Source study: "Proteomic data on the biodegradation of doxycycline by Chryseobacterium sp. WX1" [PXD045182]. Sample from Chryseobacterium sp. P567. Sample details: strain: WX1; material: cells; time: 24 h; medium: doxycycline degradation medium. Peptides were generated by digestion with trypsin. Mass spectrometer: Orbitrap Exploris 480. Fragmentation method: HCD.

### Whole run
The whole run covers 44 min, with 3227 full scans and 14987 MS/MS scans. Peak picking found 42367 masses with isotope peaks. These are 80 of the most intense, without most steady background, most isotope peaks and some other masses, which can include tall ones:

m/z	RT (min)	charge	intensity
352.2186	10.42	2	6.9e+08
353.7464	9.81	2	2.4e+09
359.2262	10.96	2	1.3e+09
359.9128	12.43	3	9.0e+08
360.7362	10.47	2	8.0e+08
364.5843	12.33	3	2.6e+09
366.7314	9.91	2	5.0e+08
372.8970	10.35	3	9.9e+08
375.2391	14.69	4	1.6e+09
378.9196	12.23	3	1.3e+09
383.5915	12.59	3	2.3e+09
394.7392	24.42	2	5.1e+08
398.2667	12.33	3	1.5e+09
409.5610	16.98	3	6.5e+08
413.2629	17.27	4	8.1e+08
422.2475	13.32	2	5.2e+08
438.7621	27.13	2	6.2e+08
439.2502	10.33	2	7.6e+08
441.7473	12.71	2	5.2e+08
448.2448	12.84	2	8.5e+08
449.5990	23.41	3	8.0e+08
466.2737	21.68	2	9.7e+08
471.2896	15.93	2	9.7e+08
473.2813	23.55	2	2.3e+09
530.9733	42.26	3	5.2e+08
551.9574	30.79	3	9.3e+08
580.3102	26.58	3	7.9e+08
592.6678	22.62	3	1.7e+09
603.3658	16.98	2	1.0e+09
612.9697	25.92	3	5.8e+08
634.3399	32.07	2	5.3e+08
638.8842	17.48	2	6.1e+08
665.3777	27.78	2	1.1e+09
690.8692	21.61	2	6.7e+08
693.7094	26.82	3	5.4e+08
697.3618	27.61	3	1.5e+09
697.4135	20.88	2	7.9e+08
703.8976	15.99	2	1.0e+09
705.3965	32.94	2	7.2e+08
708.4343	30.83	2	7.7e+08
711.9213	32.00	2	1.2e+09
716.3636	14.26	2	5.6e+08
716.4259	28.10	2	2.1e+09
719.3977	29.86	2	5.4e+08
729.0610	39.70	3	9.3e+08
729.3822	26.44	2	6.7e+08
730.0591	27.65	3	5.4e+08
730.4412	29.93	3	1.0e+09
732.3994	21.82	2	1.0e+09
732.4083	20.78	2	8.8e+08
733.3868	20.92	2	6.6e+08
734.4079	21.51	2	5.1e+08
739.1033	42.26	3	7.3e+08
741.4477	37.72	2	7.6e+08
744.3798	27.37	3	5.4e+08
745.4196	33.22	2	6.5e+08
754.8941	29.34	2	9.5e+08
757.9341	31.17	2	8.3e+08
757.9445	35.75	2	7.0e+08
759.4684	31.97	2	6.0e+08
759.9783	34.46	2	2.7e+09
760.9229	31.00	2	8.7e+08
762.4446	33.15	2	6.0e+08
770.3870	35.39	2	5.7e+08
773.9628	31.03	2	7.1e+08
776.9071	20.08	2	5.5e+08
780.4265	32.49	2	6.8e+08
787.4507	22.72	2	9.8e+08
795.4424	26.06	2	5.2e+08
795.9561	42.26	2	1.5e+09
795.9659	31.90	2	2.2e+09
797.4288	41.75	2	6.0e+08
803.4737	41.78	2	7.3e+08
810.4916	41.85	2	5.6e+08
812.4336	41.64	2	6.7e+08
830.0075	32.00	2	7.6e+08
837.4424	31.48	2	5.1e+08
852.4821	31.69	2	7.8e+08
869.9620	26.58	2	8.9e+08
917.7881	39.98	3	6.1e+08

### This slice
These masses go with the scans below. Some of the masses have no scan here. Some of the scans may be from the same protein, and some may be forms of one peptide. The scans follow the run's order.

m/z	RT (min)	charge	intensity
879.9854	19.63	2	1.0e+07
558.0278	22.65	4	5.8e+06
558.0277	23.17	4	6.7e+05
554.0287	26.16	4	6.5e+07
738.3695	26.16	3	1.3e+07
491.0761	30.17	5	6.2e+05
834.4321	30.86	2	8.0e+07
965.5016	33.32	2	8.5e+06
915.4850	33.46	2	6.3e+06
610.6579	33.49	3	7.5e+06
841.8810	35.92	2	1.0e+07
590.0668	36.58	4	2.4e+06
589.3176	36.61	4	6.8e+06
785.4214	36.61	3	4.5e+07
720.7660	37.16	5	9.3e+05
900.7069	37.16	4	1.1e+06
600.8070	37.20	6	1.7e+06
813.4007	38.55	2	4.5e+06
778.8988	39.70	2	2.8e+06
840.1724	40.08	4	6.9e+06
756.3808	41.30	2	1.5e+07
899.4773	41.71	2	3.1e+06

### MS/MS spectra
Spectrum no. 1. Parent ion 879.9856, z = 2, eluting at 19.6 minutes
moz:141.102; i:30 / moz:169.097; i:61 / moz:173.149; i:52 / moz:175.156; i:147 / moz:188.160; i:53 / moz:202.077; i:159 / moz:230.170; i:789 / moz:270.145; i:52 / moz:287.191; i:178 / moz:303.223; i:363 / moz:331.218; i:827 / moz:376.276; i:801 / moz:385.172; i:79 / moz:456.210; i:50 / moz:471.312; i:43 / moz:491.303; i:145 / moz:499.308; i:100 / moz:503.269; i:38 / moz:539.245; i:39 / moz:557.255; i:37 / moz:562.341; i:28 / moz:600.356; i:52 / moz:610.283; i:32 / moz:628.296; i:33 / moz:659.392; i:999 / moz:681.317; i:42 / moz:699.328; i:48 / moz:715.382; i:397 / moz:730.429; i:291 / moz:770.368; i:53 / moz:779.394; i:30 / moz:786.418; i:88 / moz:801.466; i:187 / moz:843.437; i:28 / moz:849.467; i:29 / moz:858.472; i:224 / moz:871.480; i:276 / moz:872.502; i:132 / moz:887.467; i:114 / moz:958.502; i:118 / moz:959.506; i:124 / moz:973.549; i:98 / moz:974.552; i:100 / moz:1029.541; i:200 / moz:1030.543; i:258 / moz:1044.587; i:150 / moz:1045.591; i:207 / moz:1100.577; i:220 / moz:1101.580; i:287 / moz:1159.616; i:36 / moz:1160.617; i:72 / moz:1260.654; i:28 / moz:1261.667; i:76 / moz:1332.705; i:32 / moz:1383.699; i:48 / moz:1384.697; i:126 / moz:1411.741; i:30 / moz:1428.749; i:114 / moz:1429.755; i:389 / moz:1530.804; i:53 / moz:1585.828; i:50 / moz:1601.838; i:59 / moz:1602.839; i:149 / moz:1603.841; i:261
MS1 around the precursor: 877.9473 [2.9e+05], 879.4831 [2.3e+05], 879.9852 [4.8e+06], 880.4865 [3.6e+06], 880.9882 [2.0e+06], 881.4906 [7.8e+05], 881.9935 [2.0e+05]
Annotation:
376.28: y1 +K(+229.16)
491.30: y2 +D
562.34: y3 +A
659.39: y4 +P
730.43: y5 +A
801.47: y6 +A
872.50: y7 +A
973.55: y8 +T
1044.59: y9 +A
1159.62: y10 +D
1260.65: y11 +T
1428.75: y13 +PA
331.22: b1 +(+229.16)-T
499.31: b3 +PA
600.36: b4 +T
715.38: b5 +D
786.42: b6 +A
887.47: b7 +T
958.50: b8 +A
1029.54: b9 +A
1100.58: b10 +A
1383.70: b13 +PAD
303.22: a1
471.31: a3
871.48: precursor-NH3 2+
141.10: PA-CO internal
169.10: PA internal
270.15: PAT internal
385.17: PATD internal
456.21: PATDA internal
557.26: PATDAT internal
230.17: whole tag
959.51: b8 isotope
974.55: y8 isotope
1030.54: b9 isotope
1101.58: b10 isotope
Matches:
#1 (+229.16)-TPATDATAAAPADK(+229.16)	99%
Source protein: a variant or close relative of C-type cytochrome (EU348_18220, A0A411DRN9, Chryseobacterium indologenes)

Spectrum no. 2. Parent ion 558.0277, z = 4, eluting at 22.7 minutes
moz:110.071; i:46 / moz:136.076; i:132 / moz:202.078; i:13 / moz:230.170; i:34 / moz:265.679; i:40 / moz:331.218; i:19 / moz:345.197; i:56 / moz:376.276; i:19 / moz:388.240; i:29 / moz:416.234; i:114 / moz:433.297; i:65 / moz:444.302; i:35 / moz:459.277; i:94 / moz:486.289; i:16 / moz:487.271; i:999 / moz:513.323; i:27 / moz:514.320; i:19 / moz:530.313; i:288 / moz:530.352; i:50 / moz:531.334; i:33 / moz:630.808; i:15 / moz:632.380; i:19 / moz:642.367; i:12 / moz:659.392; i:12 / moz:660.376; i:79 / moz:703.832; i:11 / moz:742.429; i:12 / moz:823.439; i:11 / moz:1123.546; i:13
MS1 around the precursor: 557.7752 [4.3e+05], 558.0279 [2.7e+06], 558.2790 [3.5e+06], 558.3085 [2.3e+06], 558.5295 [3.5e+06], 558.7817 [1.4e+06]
Annotation:
376.28: y1 +K(+229.16)
433.30: y2 +G
530.35: y3 +P
265.68: y3 2+
659.39: y4 +E
703.83: y10 2+
331.22: b1 +(+229.16)-T
444.30: b2 +I
531.33: b3 +S
660.38: b4 +E
823.44: b5 +Y
1123.55: b8 +NAD
630.81: b9 2+ +H
742.43: y5-CH4SO
513.32: b3-H2O
642.37: b4-H2O
632.38: a4
110.07: imm(H)
136.08: imm(Y)
230.17: whole tag
Matches:
#1 (+229.16)-TISEYNADHYM(+15.99)EPGK(+229.16)	99%
Source protein: C-type cytochrome (EU348_18220, A0A411DRN9, Chryseobacterium indologenes)

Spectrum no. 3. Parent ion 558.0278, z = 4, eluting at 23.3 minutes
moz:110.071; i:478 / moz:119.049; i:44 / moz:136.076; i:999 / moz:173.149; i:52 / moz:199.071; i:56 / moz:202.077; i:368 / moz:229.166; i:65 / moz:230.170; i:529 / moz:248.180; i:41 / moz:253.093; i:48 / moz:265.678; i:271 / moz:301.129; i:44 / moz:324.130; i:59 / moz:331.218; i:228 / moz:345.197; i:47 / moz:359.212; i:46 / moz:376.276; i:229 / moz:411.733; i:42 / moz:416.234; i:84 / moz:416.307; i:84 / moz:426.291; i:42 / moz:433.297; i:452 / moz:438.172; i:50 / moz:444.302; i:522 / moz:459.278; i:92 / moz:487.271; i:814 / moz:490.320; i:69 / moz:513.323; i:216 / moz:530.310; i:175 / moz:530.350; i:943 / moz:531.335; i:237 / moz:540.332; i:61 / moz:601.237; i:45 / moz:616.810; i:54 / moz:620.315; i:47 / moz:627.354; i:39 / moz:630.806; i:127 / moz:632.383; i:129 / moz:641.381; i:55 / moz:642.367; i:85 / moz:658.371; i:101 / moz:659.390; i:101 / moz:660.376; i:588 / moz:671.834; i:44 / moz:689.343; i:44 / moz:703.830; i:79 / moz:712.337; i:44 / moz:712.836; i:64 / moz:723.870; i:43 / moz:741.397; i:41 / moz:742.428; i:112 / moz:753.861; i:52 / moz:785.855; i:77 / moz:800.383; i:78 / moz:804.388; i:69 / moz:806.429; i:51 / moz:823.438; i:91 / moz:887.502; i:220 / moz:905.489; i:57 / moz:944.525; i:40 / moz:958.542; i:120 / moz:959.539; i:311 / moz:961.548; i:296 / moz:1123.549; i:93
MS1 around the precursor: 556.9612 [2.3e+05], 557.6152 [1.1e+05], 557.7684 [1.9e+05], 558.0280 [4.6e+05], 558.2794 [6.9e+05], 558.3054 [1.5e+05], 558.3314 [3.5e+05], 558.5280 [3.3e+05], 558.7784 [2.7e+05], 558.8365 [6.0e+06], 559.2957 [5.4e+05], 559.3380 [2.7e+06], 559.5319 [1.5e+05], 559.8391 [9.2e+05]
The same precursor as scan 2. Recurring here: that scan's b8, b9 2+, y1, y2, y3, y3 2+, y4 and y10 2+.
Annotation:
376.28: y1 +K(+229.16)
433.30: y2 +G
530.35: y3 +P
265.68: y3 2+
659.39: y4 +E
806.43: y5 +M(+15.99)
703.83: y10 2+
331.22: b1 +(+229.16)-T
444.30: b2 +I
531.34: b3 +S
660.38: b4 +E
823.44: b5 +Y
1123.55: b8 +NAD
630.81: b9 2+ +H
712.34: b10 2+ +Y
785.86: b11 2+ +M(+15.99)
641.38: y4-H2O
742.43: y5-CH4SO
905.49: y6-CH4SO
671.83: y10-CH4SO 2+
426.29: b2-H2O
513.32: b3-H2O
642.37: b4-H2O
416.31: a2
632.38: a4
253.09: DH internal
301.13: HY internal
324.13: ADH internal
438.17: NADH internal
110.07: imm(H)
136.08: imm(Y)
230.17: whole tag
712.84: b10 2+ isotope
Matches:
#1 (+229.16)-TISEYNADHYM(+15.99)EPGK(+229.16)	99%
Source protein: C-type cytochrome (EU348_18220, A0A411DRN9, Chryseobacterium indologenes)

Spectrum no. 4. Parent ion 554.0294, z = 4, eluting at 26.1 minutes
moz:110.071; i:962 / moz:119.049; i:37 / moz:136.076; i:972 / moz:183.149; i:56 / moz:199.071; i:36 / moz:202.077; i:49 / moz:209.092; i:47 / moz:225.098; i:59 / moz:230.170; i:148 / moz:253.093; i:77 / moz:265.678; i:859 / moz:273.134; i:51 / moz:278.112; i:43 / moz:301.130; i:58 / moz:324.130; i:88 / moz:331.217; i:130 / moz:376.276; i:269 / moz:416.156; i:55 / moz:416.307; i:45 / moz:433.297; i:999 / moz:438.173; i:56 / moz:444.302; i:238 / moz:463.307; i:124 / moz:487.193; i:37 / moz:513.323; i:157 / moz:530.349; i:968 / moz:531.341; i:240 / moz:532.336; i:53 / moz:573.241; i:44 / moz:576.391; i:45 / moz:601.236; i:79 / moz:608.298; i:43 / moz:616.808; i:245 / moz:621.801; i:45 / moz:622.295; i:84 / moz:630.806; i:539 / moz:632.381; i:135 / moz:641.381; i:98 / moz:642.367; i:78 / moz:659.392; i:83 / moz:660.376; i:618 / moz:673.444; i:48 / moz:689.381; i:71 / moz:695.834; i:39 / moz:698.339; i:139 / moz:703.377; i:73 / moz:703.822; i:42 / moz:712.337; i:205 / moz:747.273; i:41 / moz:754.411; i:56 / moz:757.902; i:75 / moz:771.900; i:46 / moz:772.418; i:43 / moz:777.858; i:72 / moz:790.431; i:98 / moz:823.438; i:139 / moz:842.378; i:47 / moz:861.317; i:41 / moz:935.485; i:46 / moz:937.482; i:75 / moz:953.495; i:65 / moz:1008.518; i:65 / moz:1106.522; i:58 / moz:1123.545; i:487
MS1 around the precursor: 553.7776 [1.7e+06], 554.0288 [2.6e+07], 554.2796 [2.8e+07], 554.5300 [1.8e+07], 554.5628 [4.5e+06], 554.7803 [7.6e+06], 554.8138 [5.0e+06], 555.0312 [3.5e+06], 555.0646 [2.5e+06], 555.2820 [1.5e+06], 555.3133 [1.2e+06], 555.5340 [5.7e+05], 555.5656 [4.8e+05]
Relative to scan 2, this peptide measures about 15.99 Da lighter. The peaks in common include scan 2's b5, b8, b9 2+, y1, y2, y3, y3 2+ and y4. Shifted by that mass, divided by the ion's charge: that scan's y10 2+ to 695.83.
Annotation:
376.28: y1 +K(+229.16)
433.30: y2 +G
530.35: y3 +P
265.68: y3 2+
659.39: y4 +E
790.43: y5 +M
953.50: y6 +Y
695.83: y10 2+
331.22: b1 +(+229.16)-T
444.30: b2 +I
660.38: b4 +SE
823.44: b5 +Y
937.48: b6 +N
1008.52: b7 +A
1123.55: b8 +D
630.81: b9 2+ +H
712.34: b10 2+ +Y
777.86: b11 2+ +M
842.38: b12 2+ +E
641.38: y4-H2O
772.42: y5-H2O
935.49: y6-H2O
513.32: b3-H2O
642.37: b4-H2O
1106.52: b8-NH3
621.80: b9-H2O 2+
622.30: b9-NH3 2+
703.82: b10-NH3 2+
416.31: a2
632.38: a4
225.10: DH-CO internal
253.09: DH internal
273.13: HY-CO internal
278.11: YN internal
301.13: HY internal
324.13: ADH internal
416.16: DHY internal
438.17: NADH internal
487.19: ADHY internal
110.07: imm(H)
136.08: imm(Y)
230.17: whole tag
Matches:
#1 (+229.16)-TISEYNADHYMEPGK(+229.16)	99%
Source protein: C-type cytochrome (EU348_18220, A0A411DRN9, Chryseobacterium indologenes)

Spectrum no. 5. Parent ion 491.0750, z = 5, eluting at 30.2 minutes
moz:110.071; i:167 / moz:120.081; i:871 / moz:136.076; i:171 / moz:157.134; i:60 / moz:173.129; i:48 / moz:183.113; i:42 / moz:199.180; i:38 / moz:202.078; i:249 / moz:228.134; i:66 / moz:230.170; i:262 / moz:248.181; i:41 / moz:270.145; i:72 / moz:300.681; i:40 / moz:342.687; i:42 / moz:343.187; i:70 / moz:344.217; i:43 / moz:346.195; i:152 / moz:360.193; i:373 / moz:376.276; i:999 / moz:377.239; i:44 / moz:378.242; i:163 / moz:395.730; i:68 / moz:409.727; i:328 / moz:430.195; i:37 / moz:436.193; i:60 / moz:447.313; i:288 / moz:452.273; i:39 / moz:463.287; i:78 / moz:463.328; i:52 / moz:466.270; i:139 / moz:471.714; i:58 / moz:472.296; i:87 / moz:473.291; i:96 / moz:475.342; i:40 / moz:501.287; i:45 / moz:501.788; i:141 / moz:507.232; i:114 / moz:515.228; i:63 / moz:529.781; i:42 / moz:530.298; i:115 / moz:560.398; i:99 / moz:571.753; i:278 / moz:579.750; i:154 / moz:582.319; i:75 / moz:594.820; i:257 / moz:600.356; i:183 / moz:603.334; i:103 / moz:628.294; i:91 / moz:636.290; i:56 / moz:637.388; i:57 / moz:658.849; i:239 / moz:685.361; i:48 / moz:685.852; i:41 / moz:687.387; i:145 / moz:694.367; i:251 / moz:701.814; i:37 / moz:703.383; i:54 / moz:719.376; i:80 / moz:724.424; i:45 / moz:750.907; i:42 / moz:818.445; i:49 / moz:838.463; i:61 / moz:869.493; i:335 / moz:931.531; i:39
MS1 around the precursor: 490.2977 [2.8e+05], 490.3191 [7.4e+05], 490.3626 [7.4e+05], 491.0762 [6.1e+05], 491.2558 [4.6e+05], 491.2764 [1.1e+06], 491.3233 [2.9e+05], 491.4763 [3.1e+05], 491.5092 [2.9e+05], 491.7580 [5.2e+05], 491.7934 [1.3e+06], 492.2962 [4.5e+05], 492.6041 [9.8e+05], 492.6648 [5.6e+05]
Annotation:
376.28: y1 +K(+229.16)
637.39: y3 +FN
724.42: y4 +S
838.46: y5 +N
582.32: b3 +(+229.16)-HSQ
719.38: b4 +H
360.19: b4 2+
818.45: b5 +V
409.73: b5 2+
931.53: b6 +I
466.27: b6 2+
501.79: b7 2+ +A
530.30: b8 2+ +G
594.82: b9 2+ +E
658.85: b10 2+ +Q
694.37: b11 2+ +A
750.91: b12 2+ +I
473.29: y2-NH3
685.36: b11-H2O 2+
685.85: b11-NH3 2+
228.13: IN internal
110.07: imm(H)
120.08: imm(F)
230.17: whole tag
Matches:
#1 (+229.16)-HSQHVIAGEQAIINSFNK(+229.16)	99%
Source protein: C-type cytochrome (EU348_18220, A0A411DRN9, Chryseobacterium indologenes)

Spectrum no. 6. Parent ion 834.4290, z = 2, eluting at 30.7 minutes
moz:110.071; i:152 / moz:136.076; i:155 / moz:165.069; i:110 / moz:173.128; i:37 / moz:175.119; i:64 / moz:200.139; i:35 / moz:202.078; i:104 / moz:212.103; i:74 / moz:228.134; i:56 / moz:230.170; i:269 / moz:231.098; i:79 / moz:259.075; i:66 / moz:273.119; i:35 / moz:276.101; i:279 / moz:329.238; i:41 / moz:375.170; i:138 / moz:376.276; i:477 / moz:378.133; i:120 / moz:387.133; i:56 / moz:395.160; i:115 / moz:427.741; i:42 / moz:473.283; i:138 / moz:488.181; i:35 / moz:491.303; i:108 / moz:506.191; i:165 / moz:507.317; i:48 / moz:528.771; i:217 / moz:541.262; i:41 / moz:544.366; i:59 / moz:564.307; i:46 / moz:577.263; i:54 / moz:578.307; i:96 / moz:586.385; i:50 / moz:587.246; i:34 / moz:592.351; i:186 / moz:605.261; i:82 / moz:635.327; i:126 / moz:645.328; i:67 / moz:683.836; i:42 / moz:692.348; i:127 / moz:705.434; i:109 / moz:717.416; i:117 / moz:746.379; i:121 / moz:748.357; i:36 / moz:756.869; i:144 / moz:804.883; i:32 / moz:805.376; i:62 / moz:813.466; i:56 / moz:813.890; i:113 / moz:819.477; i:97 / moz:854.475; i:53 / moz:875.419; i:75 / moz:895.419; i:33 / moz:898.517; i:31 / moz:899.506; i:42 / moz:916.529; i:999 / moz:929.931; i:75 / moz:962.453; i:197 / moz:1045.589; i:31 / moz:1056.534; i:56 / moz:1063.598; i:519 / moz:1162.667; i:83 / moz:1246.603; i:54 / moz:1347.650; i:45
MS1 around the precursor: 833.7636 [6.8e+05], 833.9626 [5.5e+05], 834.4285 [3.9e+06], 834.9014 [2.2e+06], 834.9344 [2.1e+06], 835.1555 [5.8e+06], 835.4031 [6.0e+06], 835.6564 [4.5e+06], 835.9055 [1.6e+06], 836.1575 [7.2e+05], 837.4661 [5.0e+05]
Annotation:
376.28: y1 +K(+229.16)
491.30: y2 +D
592.35: y3 +T
705.43: y4 +L
819.48: y5 +N
916.53: y6 +P
1063.60: y7 +F
1162.67: y8 +V
231.10: b2 +TE
378.13: b3 +M(+15.99)
506.19: b4 +Q
605.26: b5 +V
898.52: y6-H2O
899.51: y6-NH3
1045.59: y7-H2O
488.18: b4-H2O
541.26: b5-CH4SO
587.25: b5-H2O
577.26: a5
200.14: QV-CO internal
212.10: PN internal
228.13: QV internal
276.10: M(+15.99)Q internal
375.17: M(+15.99)QV internal
230.17: whole tag
Matches:
#1 TEM(+15.99)QVFPNLTDK(+229.16)	99%
Source protein: C-type cytochrome (EU348_18220, A0A411DRN9, Chryseobacterium indologenes)

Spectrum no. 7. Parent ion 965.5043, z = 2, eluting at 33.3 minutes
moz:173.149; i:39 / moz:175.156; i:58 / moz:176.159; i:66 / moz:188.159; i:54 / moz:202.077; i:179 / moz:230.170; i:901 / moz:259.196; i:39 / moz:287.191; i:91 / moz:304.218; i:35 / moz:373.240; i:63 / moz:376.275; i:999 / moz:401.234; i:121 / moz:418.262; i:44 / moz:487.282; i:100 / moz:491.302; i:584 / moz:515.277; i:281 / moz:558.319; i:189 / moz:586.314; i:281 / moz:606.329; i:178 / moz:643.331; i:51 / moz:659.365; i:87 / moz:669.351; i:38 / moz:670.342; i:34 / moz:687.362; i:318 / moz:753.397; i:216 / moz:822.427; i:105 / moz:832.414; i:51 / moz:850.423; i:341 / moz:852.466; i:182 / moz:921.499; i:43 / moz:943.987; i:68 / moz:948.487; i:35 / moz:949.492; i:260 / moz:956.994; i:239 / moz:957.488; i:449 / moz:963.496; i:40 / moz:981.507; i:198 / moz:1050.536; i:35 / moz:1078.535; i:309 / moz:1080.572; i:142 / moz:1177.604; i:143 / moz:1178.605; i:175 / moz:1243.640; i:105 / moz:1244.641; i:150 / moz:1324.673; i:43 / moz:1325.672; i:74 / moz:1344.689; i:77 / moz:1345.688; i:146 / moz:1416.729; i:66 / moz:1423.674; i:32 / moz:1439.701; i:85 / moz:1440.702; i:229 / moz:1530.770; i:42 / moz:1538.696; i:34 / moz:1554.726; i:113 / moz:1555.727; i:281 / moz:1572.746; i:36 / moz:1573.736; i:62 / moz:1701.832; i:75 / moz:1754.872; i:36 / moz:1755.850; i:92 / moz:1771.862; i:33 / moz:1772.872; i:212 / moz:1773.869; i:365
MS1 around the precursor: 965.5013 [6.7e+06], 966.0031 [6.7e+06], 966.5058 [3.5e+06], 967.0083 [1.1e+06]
Annotation:
376.28: y1 +K(+229.16)
491.30: y2 +D
606.33: y3 +D
753.40: y4 +F
852.47: y5 +V
981.51: y6 +E
1080.57: y7 +V
1243.64: y8 +Y
1344.69: y9 +T
287.19: b1 +(+229.16)-G
401.23: b2 +N
515.28: b3 +N
586.31: b4 +A
687.36: b5 +T
850.42: b6 +Y
949.49: b7 +V
1078.54: b8 +E
1177.60: b9 +V
1324.67: b10 +F
1439.70: b11 +D
1554.73: b12 +D
963.50: y6-H2O
669.35: b5-H2O
832.41: b6-H2O
259.20: a1
373.24: a2
487.28: a3
558.32: a4
659.37: a5
822.43: a6
921.50: a7
1050.54: a8
956.99: precursor-NH3 2+
230.17: whole tag
957.49: precursor-NH3 2+ isotope
1178.61: b9 isotope
1244.64: y8 isotope
Matches:
#1 (+229.16)-GNNATYVEVFDDK(+229.16)	99%
Source protein: Uncharacterized protein (EG352_20245, A0A1Z3WAA7, Chryseobacterium indologenes)

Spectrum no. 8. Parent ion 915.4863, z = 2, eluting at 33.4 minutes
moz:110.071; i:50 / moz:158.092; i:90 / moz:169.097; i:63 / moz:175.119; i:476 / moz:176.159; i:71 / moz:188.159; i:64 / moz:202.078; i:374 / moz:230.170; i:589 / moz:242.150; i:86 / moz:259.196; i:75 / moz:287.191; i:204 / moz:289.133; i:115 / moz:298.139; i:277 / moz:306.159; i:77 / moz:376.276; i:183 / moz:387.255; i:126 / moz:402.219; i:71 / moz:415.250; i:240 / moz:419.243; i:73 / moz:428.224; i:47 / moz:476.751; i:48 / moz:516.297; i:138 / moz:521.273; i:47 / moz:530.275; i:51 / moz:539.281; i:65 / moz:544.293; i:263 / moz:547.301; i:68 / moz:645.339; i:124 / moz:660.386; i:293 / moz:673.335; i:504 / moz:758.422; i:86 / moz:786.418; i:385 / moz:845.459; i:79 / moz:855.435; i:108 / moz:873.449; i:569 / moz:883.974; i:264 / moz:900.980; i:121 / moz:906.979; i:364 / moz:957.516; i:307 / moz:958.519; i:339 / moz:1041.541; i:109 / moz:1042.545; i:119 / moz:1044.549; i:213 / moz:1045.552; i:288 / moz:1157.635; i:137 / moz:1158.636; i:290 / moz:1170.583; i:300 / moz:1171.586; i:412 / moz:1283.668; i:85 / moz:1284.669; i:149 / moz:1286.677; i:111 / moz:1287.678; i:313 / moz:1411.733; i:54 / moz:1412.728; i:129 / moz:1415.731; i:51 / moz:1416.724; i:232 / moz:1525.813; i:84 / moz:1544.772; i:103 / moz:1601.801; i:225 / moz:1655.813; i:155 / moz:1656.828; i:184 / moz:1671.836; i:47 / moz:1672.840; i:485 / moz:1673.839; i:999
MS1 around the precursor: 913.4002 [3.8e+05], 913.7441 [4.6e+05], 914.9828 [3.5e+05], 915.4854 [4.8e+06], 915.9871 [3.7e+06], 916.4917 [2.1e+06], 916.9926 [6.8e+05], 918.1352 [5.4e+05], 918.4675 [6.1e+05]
Annotation:
175.12: y1 +R
306.16: y2 +M
419.24: y3 +L
547.30: y4 +Q
660.39: y5 +I
957.52: y8 +PAE
1044.55: y9 +S
1157.64: y10 +L
1286.68: y11 +E
1415.73: y12 +E
287.19: b1 +(+229.16)-G
415.25: b2 +Q
544.29: b3 +E
673.34: b4 +E
786.42: b5 +L
873.45: b6 +S
1041.54: b8 +PA
1170.58: b9 +E
1283.67: b10 +I
1411.73: b11 +Q
158.09: y1-NH3
289.13: y2-NH3
402.22: y3-NH3
530.28: y4-NH3
855.44: b6-H2O
259.20: a1
387.26: a2
516.30: a3
645.34: a4
758.42: a5
845.46: a6
906.98: precursor-NH3 2+
169.10: PA internal
242.15: IQ internal
298.14: PAE internal
539.28: PAEIQ internal
230.17: whole tag
958.52: y8 isotope
1042.55: b8 isotope
1171.59: b9 isotope
Matches:
#1 (+229.16)-GQEELSPAEIQLMR	99%
Source protein: DNA-binding response regulator (EG352_20430, A0AAD0YZ03, Chryseobacterium indologenes)

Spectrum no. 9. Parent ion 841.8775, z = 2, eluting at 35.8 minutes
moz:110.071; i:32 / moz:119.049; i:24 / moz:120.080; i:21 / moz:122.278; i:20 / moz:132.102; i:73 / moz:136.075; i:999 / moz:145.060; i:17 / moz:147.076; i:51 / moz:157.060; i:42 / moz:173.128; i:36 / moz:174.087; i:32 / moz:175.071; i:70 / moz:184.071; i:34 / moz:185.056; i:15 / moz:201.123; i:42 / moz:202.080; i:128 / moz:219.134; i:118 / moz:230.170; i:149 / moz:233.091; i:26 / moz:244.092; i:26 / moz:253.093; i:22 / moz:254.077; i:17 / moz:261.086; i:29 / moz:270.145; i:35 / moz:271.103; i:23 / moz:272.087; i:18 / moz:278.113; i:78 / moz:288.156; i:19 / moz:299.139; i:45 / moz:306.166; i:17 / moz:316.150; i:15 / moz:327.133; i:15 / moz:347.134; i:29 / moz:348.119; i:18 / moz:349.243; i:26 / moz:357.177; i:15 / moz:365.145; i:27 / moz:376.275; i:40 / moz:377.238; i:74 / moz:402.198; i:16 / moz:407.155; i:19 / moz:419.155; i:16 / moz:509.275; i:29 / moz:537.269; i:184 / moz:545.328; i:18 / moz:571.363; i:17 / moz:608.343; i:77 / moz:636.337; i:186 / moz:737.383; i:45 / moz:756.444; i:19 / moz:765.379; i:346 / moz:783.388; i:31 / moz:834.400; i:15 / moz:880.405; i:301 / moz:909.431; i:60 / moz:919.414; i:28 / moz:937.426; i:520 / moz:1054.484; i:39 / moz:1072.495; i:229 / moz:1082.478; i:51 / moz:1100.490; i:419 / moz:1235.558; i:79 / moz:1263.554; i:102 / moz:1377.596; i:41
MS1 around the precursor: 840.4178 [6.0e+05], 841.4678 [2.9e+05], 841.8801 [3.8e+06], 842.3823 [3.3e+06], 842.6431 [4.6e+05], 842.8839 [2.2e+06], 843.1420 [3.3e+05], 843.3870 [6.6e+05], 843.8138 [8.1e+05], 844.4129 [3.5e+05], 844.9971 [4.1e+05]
Annotation:
132.10: y1 +L
219.13: y2 +S
306.17: y3 +S
377.24: b1 +(+229.16)-F
537.27: b2 +C(+57.02)
636.34: b3 +V
765.38: b4 +E
880.41: b5 +N(+0.98)
937.43: b6 +G
1100.49: b7 +Y
1263.55: b8 +Y
1377.60: b9 +N
201.12: y2-H2O
288.16: y3-H2O
402.20: y4-H2O
919.41: b6-H2O
1082.48: b7-H2O
349.24: a1
509.28: a2
608.34: a3
737.38: a4
909.43: a6
1072.50: a7
1235.56: a8
147.08: SS-CO internal
157.06: SS-H2O internal
174.09: NS-CO internal
175.07: SS internal
184.07: NS-H2O internal
202.08: NS internal
278.11: YN internal
299.14: YY-CO internal
327.13: YY internal
347.13: YNS-H2O internal
365.15: YNS internal
120.08: imm(F)
136.08: imm(Y)
230.17: whole tag
Matches:
#1 (+229.16)-FC(+57.02)VEN(+0.98)GYYNSSL	90%
Source protein: a variant or close relative of DNA-binding response regulator (EG352_20430, A0AAD0YZ03, Chryseobacterium indologenes)

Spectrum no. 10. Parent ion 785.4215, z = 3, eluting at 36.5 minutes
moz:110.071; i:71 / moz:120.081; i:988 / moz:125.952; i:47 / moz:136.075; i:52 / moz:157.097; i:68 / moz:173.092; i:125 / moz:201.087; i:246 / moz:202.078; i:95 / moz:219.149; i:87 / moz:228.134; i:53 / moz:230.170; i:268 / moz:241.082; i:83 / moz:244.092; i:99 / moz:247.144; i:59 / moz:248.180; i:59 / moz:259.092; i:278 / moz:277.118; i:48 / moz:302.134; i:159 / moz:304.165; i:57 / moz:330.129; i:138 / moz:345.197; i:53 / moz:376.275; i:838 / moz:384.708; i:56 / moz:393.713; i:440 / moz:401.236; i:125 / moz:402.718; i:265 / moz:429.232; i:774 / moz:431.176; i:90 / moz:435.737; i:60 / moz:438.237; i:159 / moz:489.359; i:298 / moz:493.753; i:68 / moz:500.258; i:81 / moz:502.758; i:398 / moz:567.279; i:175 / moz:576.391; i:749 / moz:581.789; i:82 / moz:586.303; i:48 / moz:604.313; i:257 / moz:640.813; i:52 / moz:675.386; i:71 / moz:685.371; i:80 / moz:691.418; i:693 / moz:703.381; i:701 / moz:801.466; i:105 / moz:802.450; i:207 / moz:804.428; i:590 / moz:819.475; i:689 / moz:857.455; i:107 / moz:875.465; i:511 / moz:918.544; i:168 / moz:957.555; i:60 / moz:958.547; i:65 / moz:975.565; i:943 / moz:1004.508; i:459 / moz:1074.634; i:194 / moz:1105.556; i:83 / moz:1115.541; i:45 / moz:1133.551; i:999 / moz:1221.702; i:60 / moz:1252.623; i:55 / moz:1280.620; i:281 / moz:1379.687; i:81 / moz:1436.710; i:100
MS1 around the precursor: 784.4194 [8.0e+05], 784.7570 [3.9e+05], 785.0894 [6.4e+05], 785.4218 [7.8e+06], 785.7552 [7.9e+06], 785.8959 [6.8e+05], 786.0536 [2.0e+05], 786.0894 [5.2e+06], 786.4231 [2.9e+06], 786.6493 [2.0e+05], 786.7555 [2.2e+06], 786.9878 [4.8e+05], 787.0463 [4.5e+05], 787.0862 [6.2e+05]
Annotation:
376.28: y1 +K(+229.16)
489.36: y2 +L
576.39: y3 +S
691.42: y4 +D
819.48: y5 +Q
918.54: y6 +V
975.57: y7 +G
1074.63: y8 +V
1221.70: y9 +F
345.20: b1 +(+229.16)-D
604.31: b4 +TGT
703.38: b5 +V
804.43: b6 +T
875.47: b7 +A
1004.51: b8 +E
1133.55: b9 +E
1280.62: b10 +F
1379.69: b11 +V
1436.71: b12 +G
801.47: y5-H2O
802.45: y5-NH3
401.24: y5-H2O 2+
957.56: y7-H2O
958.55: y7-NH3
586.30: b4-H2O
685.37: b5-H2O
857.46: b7-H2O
1115.54: b9-H2O
675.39: a5
1105.56: a9
1252.62: a10
157.10: VG internal
173.09: TA internal
201.09: AE internal
219.15: FV-CO internal
228.13: VQ internal
241.08: EE-H2O internal
244.09: QD internal
247.14: FV internal
259.09: EE internal
277.12: EF internal
302.13: TAE internal
304.17: FVG internal
330.13: AEE internal
431.18: TAEE internal
120.08: imm(F)
230.17: whole tag
Matches:
#1 (+229.16)-DTGTVTAEEFVGVQDSLK(+229.16)	99%
Source protein: Zinc metallopeptidase (EG352_19040, A0AAD0YY81, Chryseobacterium indologenes)

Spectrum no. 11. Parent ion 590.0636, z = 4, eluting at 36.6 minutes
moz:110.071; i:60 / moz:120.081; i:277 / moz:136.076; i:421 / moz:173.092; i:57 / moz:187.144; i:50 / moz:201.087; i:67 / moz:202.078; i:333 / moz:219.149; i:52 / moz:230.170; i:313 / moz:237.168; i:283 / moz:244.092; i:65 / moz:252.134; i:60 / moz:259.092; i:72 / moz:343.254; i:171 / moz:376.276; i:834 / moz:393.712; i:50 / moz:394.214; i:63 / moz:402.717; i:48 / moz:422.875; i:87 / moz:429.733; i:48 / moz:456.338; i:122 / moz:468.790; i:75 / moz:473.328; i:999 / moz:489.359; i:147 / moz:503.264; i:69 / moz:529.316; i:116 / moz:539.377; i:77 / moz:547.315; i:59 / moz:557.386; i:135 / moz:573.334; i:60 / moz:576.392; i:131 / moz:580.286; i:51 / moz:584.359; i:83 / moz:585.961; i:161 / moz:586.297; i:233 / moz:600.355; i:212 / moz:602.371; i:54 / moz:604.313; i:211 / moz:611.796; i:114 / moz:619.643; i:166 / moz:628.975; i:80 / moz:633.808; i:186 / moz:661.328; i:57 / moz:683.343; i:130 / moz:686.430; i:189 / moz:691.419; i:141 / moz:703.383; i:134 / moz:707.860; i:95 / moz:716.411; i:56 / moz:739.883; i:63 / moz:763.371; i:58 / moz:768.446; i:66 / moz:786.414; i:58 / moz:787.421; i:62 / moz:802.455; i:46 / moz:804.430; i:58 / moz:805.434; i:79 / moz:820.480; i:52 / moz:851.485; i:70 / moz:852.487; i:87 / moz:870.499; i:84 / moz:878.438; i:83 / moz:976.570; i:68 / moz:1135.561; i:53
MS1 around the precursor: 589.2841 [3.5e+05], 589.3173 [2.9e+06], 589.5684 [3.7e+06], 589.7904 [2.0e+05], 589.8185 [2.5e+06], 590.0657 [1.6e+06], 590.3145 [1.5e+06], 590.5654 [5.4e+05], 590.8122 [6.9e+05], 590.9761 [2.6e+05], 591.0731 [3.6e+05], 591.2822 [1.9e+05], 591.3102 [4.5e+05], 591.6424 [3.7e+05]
Annotation:
376.28: y1 +K(+229.16)
489.36: y2 +L
576.39: y3 +S
691.42: y4 +D
503.26: b3 +(+229.16)-DTG
604.31: b4 +T
703.38: b5 +V
804.43: b6 +T
802.46: y5-H2O
586.30: b4-H2O
786.41: b6-H2O
120.08: imm(F)
230.17: whole tag
787.42: b6-H2O isotope
805.43: b6 isotope
Matches:
#1 (+229.16)-DTGTVTAEEFVGVQ(+0.98)DSLK(+229.16) as its M+2 isotope	80%
#2 (+229.16)-DTGTVTAEEFVGVQDSLK(+229.16) as its M+3 isotope	10%
A deamidated peptide is hard to tell from a heavier isotope of the unmodified one.
Source protein: Zinc metallopeptidase (EG352_19040, A0AAD0YY81, Chryseobacterium indologenes)

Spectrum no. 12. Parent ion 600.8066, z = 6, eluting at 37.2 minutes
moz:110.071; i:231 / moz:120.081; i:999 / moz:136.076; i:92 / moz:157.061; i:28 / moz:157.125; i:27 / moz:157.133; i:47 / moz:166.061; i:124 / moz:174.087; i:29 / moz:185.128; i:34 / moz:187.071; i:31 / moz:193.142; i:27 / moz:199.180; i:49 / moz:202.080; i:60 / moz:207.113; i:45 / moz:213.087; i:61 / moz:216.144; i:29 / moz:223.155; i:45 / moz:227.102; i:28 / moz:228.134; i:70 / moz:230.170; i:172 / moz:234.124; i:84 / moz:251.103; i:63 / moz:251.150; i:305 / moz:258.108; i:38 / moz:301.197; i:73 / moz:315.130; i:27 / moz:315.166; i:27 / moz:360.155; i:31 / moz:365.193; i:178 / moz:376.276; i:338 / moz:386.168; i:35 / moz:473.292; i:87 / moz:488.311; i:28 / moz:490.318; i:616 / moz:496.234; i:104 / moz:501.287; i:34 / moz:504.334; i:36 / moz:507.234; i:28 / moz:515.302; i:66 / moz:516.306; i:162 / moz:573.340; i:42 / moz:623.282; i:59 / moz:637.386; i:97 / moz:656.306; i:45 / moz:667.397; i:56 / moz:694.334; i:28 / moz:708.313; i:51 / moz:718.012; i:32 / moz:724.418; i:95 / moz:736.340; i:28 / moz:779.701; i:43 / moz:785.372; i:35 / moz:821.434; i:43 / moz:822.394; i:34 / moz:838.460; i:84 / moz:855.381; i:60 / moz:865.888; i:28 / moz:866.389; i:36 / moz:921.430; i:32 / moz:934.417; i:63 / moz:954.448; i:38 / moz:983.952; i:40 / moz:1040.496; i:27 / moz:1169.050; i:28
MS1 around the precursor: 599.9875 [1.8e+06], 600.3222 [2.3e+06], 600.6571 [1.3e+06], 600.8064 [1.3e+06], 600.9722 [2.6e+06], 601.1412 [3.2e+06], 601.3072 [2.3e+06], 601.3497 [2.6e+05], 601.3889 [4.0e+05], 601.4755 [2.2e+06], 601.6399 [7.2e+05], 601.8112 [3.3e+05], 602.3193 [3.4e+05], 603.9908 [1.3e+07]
Compared with scan 5, this peptide measures about 1148.46 Da heavier. Shared peaks include that scan's y1, y3, y4 and y5. Moved by the same mass, divided by the ion's charge: scan 5's b4 2+ to 934.42 (b15 2+ here), b5 2+ to 983.95 (b16 2+ here), b6 2+ to 1040.50 (b17 2+ here), b9 2+ to 1169.05 (b20 2+ here).
Annotation:
376.28: y1 +K(+229.16)
490.32: y2 +N
637.39: y3 +F
724.42: y4 +S
838.46: y5 +N
251.15: b2 +IH
365.19: b3 +N
496.23: b4 +M
708.31: b6 +PD
855.38: b7 +F
954.45: b8 +V
865.89: b14 2+
934.42: b15 2+ +H
623.28: b15 3+
983.95: b16 2+ +V
656.31: b16 3+
1040.50: b17 2+ +I
1169.05: b20 2+ +AGE
779.70: b20 3+
822.39: b21 3+ +Q
473.29: y2-NH3
821.43: y5-NH3
223.16: a2
157.13: IA-CO internal
185.13: IA internal
187.07: GE internal
213.09: PD internal
228.13: IN internal
258.11: EQ internal
315.13: GEQ internal
315.17: INS internal
360.16: PDF internal
386.17: AGEQ internal
110.07: imm(H)
120.08: imm(F)
136.08: imm(Y)
230.17: whole tag
866.39: b14 2+ isotope
Matches:
#1 IHNMPDFVYFNHSQHVIAGEQAIINSFNK(+229.16)	99%
Source protein: C-type cytochrome (EU348_18220, A0A411DRN9, Chryseobacterium indologenes)

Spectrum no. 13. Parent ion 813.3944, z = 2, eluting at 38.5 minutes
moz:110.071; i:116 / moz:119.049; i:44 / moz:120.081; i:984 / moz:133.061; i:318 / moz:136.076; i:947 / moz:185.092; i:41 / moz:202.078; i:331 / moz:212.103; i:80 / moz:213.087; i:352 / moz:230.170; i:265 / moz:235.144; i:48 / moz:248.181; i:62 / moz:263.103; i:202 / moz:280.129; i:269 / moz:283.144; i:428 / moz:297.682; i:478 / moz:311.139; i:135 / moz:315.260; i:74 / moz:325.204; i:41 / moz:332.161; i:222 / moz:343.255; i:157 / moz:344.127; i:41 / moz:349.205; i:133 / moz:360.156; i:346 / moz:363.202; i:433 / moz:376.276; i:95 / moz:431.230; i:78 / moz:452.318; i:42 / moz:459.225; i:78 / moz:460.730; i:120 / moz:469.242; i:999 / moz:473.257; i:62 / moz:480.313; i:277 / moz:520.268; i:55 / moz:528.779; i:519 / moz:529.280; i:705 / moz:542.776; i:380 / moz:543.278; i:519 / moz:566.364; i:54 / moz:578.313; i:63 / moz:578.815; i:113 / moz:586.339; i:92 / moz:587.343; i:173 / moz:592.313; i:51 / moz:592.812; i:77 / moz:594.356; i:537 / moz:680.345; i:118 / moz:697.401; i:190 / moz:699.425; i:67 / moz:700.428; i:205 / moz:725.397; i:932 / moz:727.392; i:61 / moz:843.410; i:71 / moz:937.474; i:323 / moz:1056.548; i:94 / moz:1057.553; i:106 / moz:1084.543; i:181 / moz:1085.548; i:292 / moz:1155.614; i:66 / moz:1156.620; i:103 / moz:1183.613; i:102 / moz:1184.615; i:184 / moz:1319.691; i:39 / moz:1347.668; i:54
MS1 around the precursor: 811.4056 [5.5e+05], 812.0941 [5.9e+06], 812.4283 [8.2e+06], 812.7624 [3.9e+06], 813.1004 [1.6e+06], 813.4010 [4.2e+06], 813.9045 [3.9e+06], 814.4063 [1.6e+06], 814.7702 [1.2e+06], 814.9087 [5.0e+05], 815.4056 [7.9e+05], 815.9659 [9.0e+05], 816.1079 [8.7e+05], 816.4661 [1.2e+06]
Annotation:
133.06: y1 +N
280.13: y2 +F
343.26: b1 +(+229.16)-I
480.31: b2 +H
594.36: b3 +N
725.40: b4 +M
937.47: b6 +PD
469.24: b6 2+
1084.54: b7 +F
542.78: b7 2+
1183.61: b8 +V
592.31: b8 2+
263.10: y2-NH3
460.73: b6-NH3 2+
315.26: a1
452.32: a2
566.36: a3
697.40: a4
1056.55: a7
1155.61: a8
185.09: PD-CO internal
213.09: PD internal
283.14: YF-CO internal
311.14: YF internal
344.13: MPD internal
360.16: PDF internal
459.23: PDFV internal
110.07: imm(H)
120.08: imm(F)
136.08: imm(Y)
230.17: whole tag
1057.55: a7 isotope
Matches:
#1 (+229.16)-IHNMPDFVYFN	90%
Source protein: C-type cytochrome (EU348_18220, A0A411DRN9, Chryseobacterium indologenes)

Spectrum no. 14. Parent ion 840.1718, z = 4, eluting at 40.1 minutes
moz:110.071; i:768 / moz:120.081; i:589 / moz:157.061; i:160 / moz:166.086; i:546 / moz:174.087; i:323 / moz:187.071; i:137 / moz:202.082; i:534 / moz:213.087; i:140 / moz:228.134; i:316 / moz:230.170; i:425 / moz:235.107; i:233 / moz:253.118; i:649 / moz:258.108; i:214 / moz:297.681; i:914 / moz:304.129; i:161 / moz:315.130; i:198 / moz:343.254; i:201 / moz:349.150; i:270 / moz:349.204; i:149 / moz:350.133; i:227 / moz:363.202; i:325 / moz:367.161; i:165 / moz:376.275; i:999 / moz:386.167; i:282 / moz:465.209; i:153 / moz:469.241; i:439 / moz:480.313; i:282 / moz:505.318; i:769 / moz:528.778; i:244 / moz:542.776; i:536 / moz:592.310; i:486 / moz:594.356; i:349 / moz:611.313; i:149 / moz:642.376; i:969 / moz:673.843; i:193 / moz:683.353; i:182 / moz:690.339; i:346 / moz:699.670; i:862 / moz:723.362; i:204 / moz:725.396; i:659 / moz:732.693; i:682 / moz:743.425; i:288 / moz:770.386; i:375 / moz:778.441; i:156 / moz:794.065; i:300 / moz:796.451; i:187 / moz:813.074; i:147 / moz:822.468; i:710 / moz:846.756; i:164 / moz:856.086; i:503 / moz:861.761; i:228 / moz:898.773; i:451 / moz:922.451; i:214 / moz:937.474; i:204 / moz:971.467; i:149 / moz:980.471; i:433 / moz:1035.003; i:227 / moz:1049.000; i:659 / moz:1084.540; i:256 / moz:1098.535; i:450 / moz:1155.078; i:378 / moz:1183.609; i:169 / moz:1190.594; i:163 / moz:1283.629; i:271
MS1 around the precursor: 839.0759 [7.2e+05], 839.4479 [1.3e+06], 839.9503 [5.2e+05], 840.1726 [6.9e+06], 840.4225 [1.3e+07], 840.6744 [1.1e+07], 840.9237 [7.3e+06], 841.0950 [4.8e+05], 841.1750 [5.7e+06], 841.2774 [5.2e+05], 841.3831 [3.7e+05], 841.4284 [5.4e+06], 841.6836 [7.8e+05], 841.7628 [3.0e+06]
Compared with scan 13, the neutral mass is about 1731.88 Da heavier. Shared peaks include scan 13's b3, b4, b6, b6 2+, b7, b7 2+, b8 and b8 2+.
Annotation:
166.09: y1 +F
253.12: y2 +S
367.16: y3 +N
343.25: b1 +(+229.16)-I
480.31: b2 +H
594.36: b3 +N
297.68: b3 2+
725.40: b4 +M
363.20: b4 2+
937.47: b6 +PD
469.24: b6 2+
1084.54: b7 +F
542.78: b7 2+
1183.61: b8 +V
592.31: b8 2+
673.84: b9 2+ +Y
980.47: b14 2+
1049.00: b15 2+ +H
699.67: b15 3+
1098.54: b16 2+ +V
732.69: b16 3+
1155.08: b17 2+ +I
770.39: b17 3+
1190.59: b18 2+ +A
794.07: b18 3+
813.07: b19 3+ +G
1283.63: b20 2+ +E
856.09: b20 3+
898.77: b21 3+ +Q
922.45: b22 3+ +A
235.11: y2-H2O
349.15: y3-H2O
350.13: y3-NH3
971.47: b14-H2O 2+
174.09: NS-CO internal
187.07: GE internal
202.08: NS internal
213.09: PD internal
228.13: IN internal
258.11: EQ internal
315.13: GEQ internal
386.17: AGEQ internal
110.07: imm(H)
120.08: imm(F)
230.17: whole tag
Matches:
#1 (+229.16)-IHNMPDFVYFNHSQHVIAGEQAIINSF	99%
Source protein: C-type cytochrome (EU348_18220, A0A411DRN9, Chryseobacterium indologenes)

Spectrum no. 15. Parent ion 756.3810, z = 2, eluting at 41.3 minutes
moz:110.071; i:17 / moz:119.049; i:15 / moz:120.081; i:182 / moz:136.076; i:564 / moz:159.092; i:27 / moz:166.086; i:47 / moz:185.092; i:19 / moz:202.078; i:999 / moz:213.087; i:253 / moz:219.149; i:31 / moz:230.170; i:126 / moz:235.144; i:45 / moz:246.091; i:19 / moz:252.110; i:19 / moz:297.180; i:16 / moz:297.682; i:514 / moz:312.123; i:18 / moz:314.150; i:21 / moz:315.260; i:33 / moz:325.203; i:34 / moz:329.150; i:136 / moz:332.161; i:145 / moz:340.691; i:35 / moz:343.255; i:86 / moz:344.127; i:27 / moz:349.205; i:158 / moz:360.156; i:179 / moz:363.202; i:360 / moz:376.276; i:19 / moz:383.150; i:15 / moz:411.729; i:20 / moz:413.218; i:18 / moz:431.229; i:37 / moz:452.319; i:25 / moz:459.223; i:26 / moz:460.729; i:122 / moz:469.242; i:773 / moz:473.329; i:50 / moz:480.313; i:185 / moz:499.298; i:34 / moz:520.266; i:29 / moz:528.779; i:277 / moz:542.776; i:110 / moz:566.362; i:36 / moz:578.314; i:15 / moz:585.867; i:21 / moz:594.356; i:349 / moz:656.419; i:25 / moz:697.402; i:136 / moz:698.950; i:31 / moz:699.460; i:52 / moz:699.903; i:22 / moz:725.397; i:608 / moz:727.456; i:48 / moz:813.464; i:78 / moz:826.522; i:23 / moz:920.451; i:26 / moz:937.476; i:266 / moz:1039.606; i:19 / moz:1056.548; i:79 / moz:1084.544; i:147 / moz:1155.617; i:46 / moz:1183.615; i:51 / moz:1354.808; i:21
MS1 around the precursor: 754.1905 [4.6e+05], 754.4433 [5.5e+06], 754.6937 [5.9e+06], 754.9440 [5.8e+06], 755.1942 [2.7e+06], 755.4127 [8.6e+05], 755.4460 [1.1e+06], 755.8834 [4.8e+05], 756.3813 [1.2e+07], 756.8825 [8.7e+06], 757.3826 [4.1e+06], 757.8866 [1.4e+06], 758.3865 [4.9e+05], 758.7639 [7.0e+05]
Relative to scan 13, the neutral mass is about 114.03 Da lighter. The peaks in common include scan 13's b2, b3, b4, b6, b6 2+, b7, b7 2+ and b8.
Annotation:
166.09: y1 +F
329.15: y2 +Y
343.26: b1 +(+229.16)-I
480.31: b2 +H
594.36: b3 +N
725.40: b4 +M
411.73: b5 2+ +P
937.48: b6 +D
469.24: b6 2+
1084.54: b7 +F
542.78: b7 2+
1183.62: b8 +V
920.45: b6-NH3
460.73: b6-NH3 2+
315.26: a1
452.32: a2
566.36: a3
697.40: a4
1056.55: a7
1155.62: a8
185.09: PD-CO internal
213.09: PD internal
246.09: NM internal
252.11: HN internal
344.13: MPD internal
360.16: PDF internal
383.15: HNM internal
459.22: PDFV internal
110.07: imm(H)
120.08: imm(F)
136.08: imm(Y)
230.17: whole tag
Matches:
#1 (+229.16)-IHNMPDFVYF	99%
Source protein: C-type cytochrome (EU348_18220, A0A411DRN9, Chryseobacterium indologenes)

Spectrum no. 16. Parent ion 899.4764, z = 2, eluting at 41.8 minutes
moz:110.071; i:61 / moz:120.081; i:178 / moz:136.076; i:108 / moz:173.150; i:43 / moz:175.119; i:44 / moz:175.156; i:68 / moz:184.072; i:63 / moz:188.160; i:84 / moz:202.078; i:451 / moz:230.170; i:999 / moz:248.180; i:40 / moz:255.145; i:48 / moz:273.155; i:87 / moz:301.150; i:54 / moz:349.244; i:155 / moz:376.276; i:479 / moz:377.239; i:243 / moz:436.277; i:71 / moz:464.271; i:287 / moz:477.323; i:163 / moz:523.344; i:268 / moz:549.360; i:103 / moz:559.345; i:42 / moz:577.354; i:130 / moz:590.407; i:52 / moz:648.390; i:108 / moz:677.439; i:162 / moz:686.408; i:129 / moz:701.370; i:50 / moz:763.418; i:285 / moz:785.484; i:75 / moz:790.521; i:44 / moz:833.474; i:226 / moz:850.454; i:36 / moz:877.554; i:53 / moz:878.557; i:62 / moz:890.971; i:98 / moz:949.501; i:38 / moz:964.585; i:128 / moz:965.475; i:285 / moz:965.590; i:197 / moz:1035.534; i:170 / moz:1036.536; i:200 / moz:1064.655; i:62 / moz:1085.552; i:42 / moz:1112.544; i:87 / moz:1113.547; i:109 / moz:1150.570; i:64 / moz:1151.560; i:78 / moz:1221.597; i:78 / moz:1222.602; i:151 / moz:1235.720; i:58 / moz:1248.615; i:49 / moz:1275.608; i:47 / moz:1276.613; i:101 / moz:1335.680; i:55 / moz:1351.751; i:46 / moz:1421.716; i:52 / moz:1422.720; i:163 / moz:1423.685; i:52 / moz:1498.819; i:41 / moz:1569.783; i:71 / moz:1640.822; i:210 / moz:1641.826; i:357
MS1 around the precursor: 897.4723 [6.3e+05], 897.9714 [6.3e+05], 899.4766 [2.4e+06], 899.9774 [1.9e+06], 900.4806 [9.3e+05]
Annotation:
376.28: y1 +K(+229.16)
523.34: y2 +F
686.41: y3 +Y
833.47: y4 +F
1035.53: y6 +SD
1150.57: y7 +D
1221.60: y8 +A
1421.72: y10 +SI
377.24: b1 +(+229.16)-F
464.27: b2 +S
577.35: b3 +I
648.39: b4 +A
763.42: b5 +D
850.45: b6 +S
965.48: b7 +D
1112.54: b8 +F
1275.61: b9 +Y
559.35: b3-H2O
349.24: a1
436.28: a2
549.36: a3
890.97: precursor-NH3 2+
120.08: imm(F)
136.08: imm(Y)
230.17: whole tag
1036.54: y6 isotope
1113.55: b8 isotope
Matches:
#1 (+229.16)-FSIADSDFYFK(+229.16)	99%
Source protein: DNA-binding response regulator (EG352_20430, A0AAD0YZ03, Chryseobacterium indologenes)

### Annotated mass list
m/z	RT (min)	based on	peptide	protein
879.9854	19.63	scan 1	(+229.16)-TPATDATAAAPADK(+229.16)	a variant or close relative of C-type cytochrome (A0A411DRN9)
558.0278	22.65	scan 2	(+229.16)-TISEYNADHYM(+15.99)EPGK(+229.16)	C-type cytochrome (A0A411DRN9)
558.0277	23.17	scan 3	(+229.16)-TISEYNADHYM(+15.99)EPGK(+229.16)	C-type cytochrome (A0A411DRN9)
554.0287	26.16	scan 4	(+229.16)-TISEYNADHYMEPGK(+229.16)	C-type cytochrome (A0A411DRN9)
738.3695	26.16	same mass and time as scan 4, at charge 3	(+229.16)-TISEYNADHYMEPGK(+229.16)	C-type cytochrome (A0A411DRN9)
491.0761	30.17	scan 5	(+229.16)-HSQHVIAGEQAIINSFNK(+229.16)	C-type cytochrome (A0A411DRN9)
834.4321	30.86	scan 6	TEM(+15.99)QVFPNLTDK(+229.16)	C-type cytochrome (A0A411DRN9)
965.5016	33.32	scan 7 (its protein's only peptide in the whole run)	(+229.16)-GNNATYVEVFDDK(+229.16)	Uncharacterized protein (A0A1Z3WAA7) (rests on one peptide)
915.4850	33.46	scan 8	(+229.16)-GQEELSPAEIQLMR	DNA-binding response regulator (A0AAD0YZ03)
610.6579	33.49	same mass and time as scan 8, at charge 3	(+229.16)-GQEELSPAEIQLMR	DNA-binding response regulator (A0AAD0YZ03)
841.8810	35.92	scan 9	(+229.16)-FC(+57.02)VEN(+0.98)GYYNSSL	a variant or close relative of DNA-binding response regulator (A0AAD0YZ03)
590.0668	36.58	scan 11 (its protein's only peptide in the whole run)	(+229.16)-DTGTVTAEEFVGVQ(+0.98)DSLK(+229.16) as its M+2 isotope (uncertain)	Zinc metallopeptidase (A0AAD0YY81) (rests on one peptide)
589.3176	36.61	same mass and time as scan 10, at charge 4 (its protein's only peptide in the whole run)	(+229.16)-DTGTVTAEEFVGVQDSLK(+229.16)	Zinc metallopeptidase (A0AAD0YY81) (rests on one peptide)
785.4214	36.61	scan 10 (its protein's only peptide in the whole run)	(+229.16)-DTGTVTAEEFVGVQDSLK(+229.16)	Zinc metallopeptidase (A0AAD0YY81) (rests on one peptide)
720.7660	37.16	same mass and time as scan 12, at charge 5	IHNMPDFVYFNHSQHVIAGEQAIINSFNK(+229.16)	C-type cytochrome (A0A411DRN9)
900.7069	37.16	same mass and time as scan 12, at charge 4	IHNMPDFVYFNHSQHVIAGEQAIINSFNK(+229.16)	C-type cytochrome (A0A411DRN9)
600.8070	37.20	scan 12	IHNMPDFVYFNHSQHVIAGEQAIINSFNK(+229.16)	C-type cytochrome (A0A411DRN9)
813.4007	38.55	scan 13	(+229.16)-IHNMPDFVYFN	C-type cytochrome (A0A411DRN9)
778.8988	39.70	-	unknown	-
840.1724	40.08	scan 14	(+229.16)-IHNMPDFVYFNHSQHVIAGEQAIINSF	C-type cytochrome (A0A411DRN9)
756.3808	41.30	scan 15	(+229.16)-IHNMPDFVYF	C-type cytochrome (A0A411DRN9)
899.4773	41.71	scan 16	(+229.16)-FSIADSDFYFK(+229.16)	DNA-binding response regulator (A0AAD0YZ03)

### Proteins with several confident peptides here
- Scans 1, 2, 3, 4, 5, 6, 12, 13, 14 and 15: 8 peptides of C-type cytochrome (EU348_18220, A0A411DRN9, Chryseobacterium indologenes) or of its close relatives.
- Scans 8, 9 and 16: 3 peptides of DNA-binding response regulator (EG352_20430, A0AAD0YZ03, Chryseobacterium indologenes) or of its close relatives.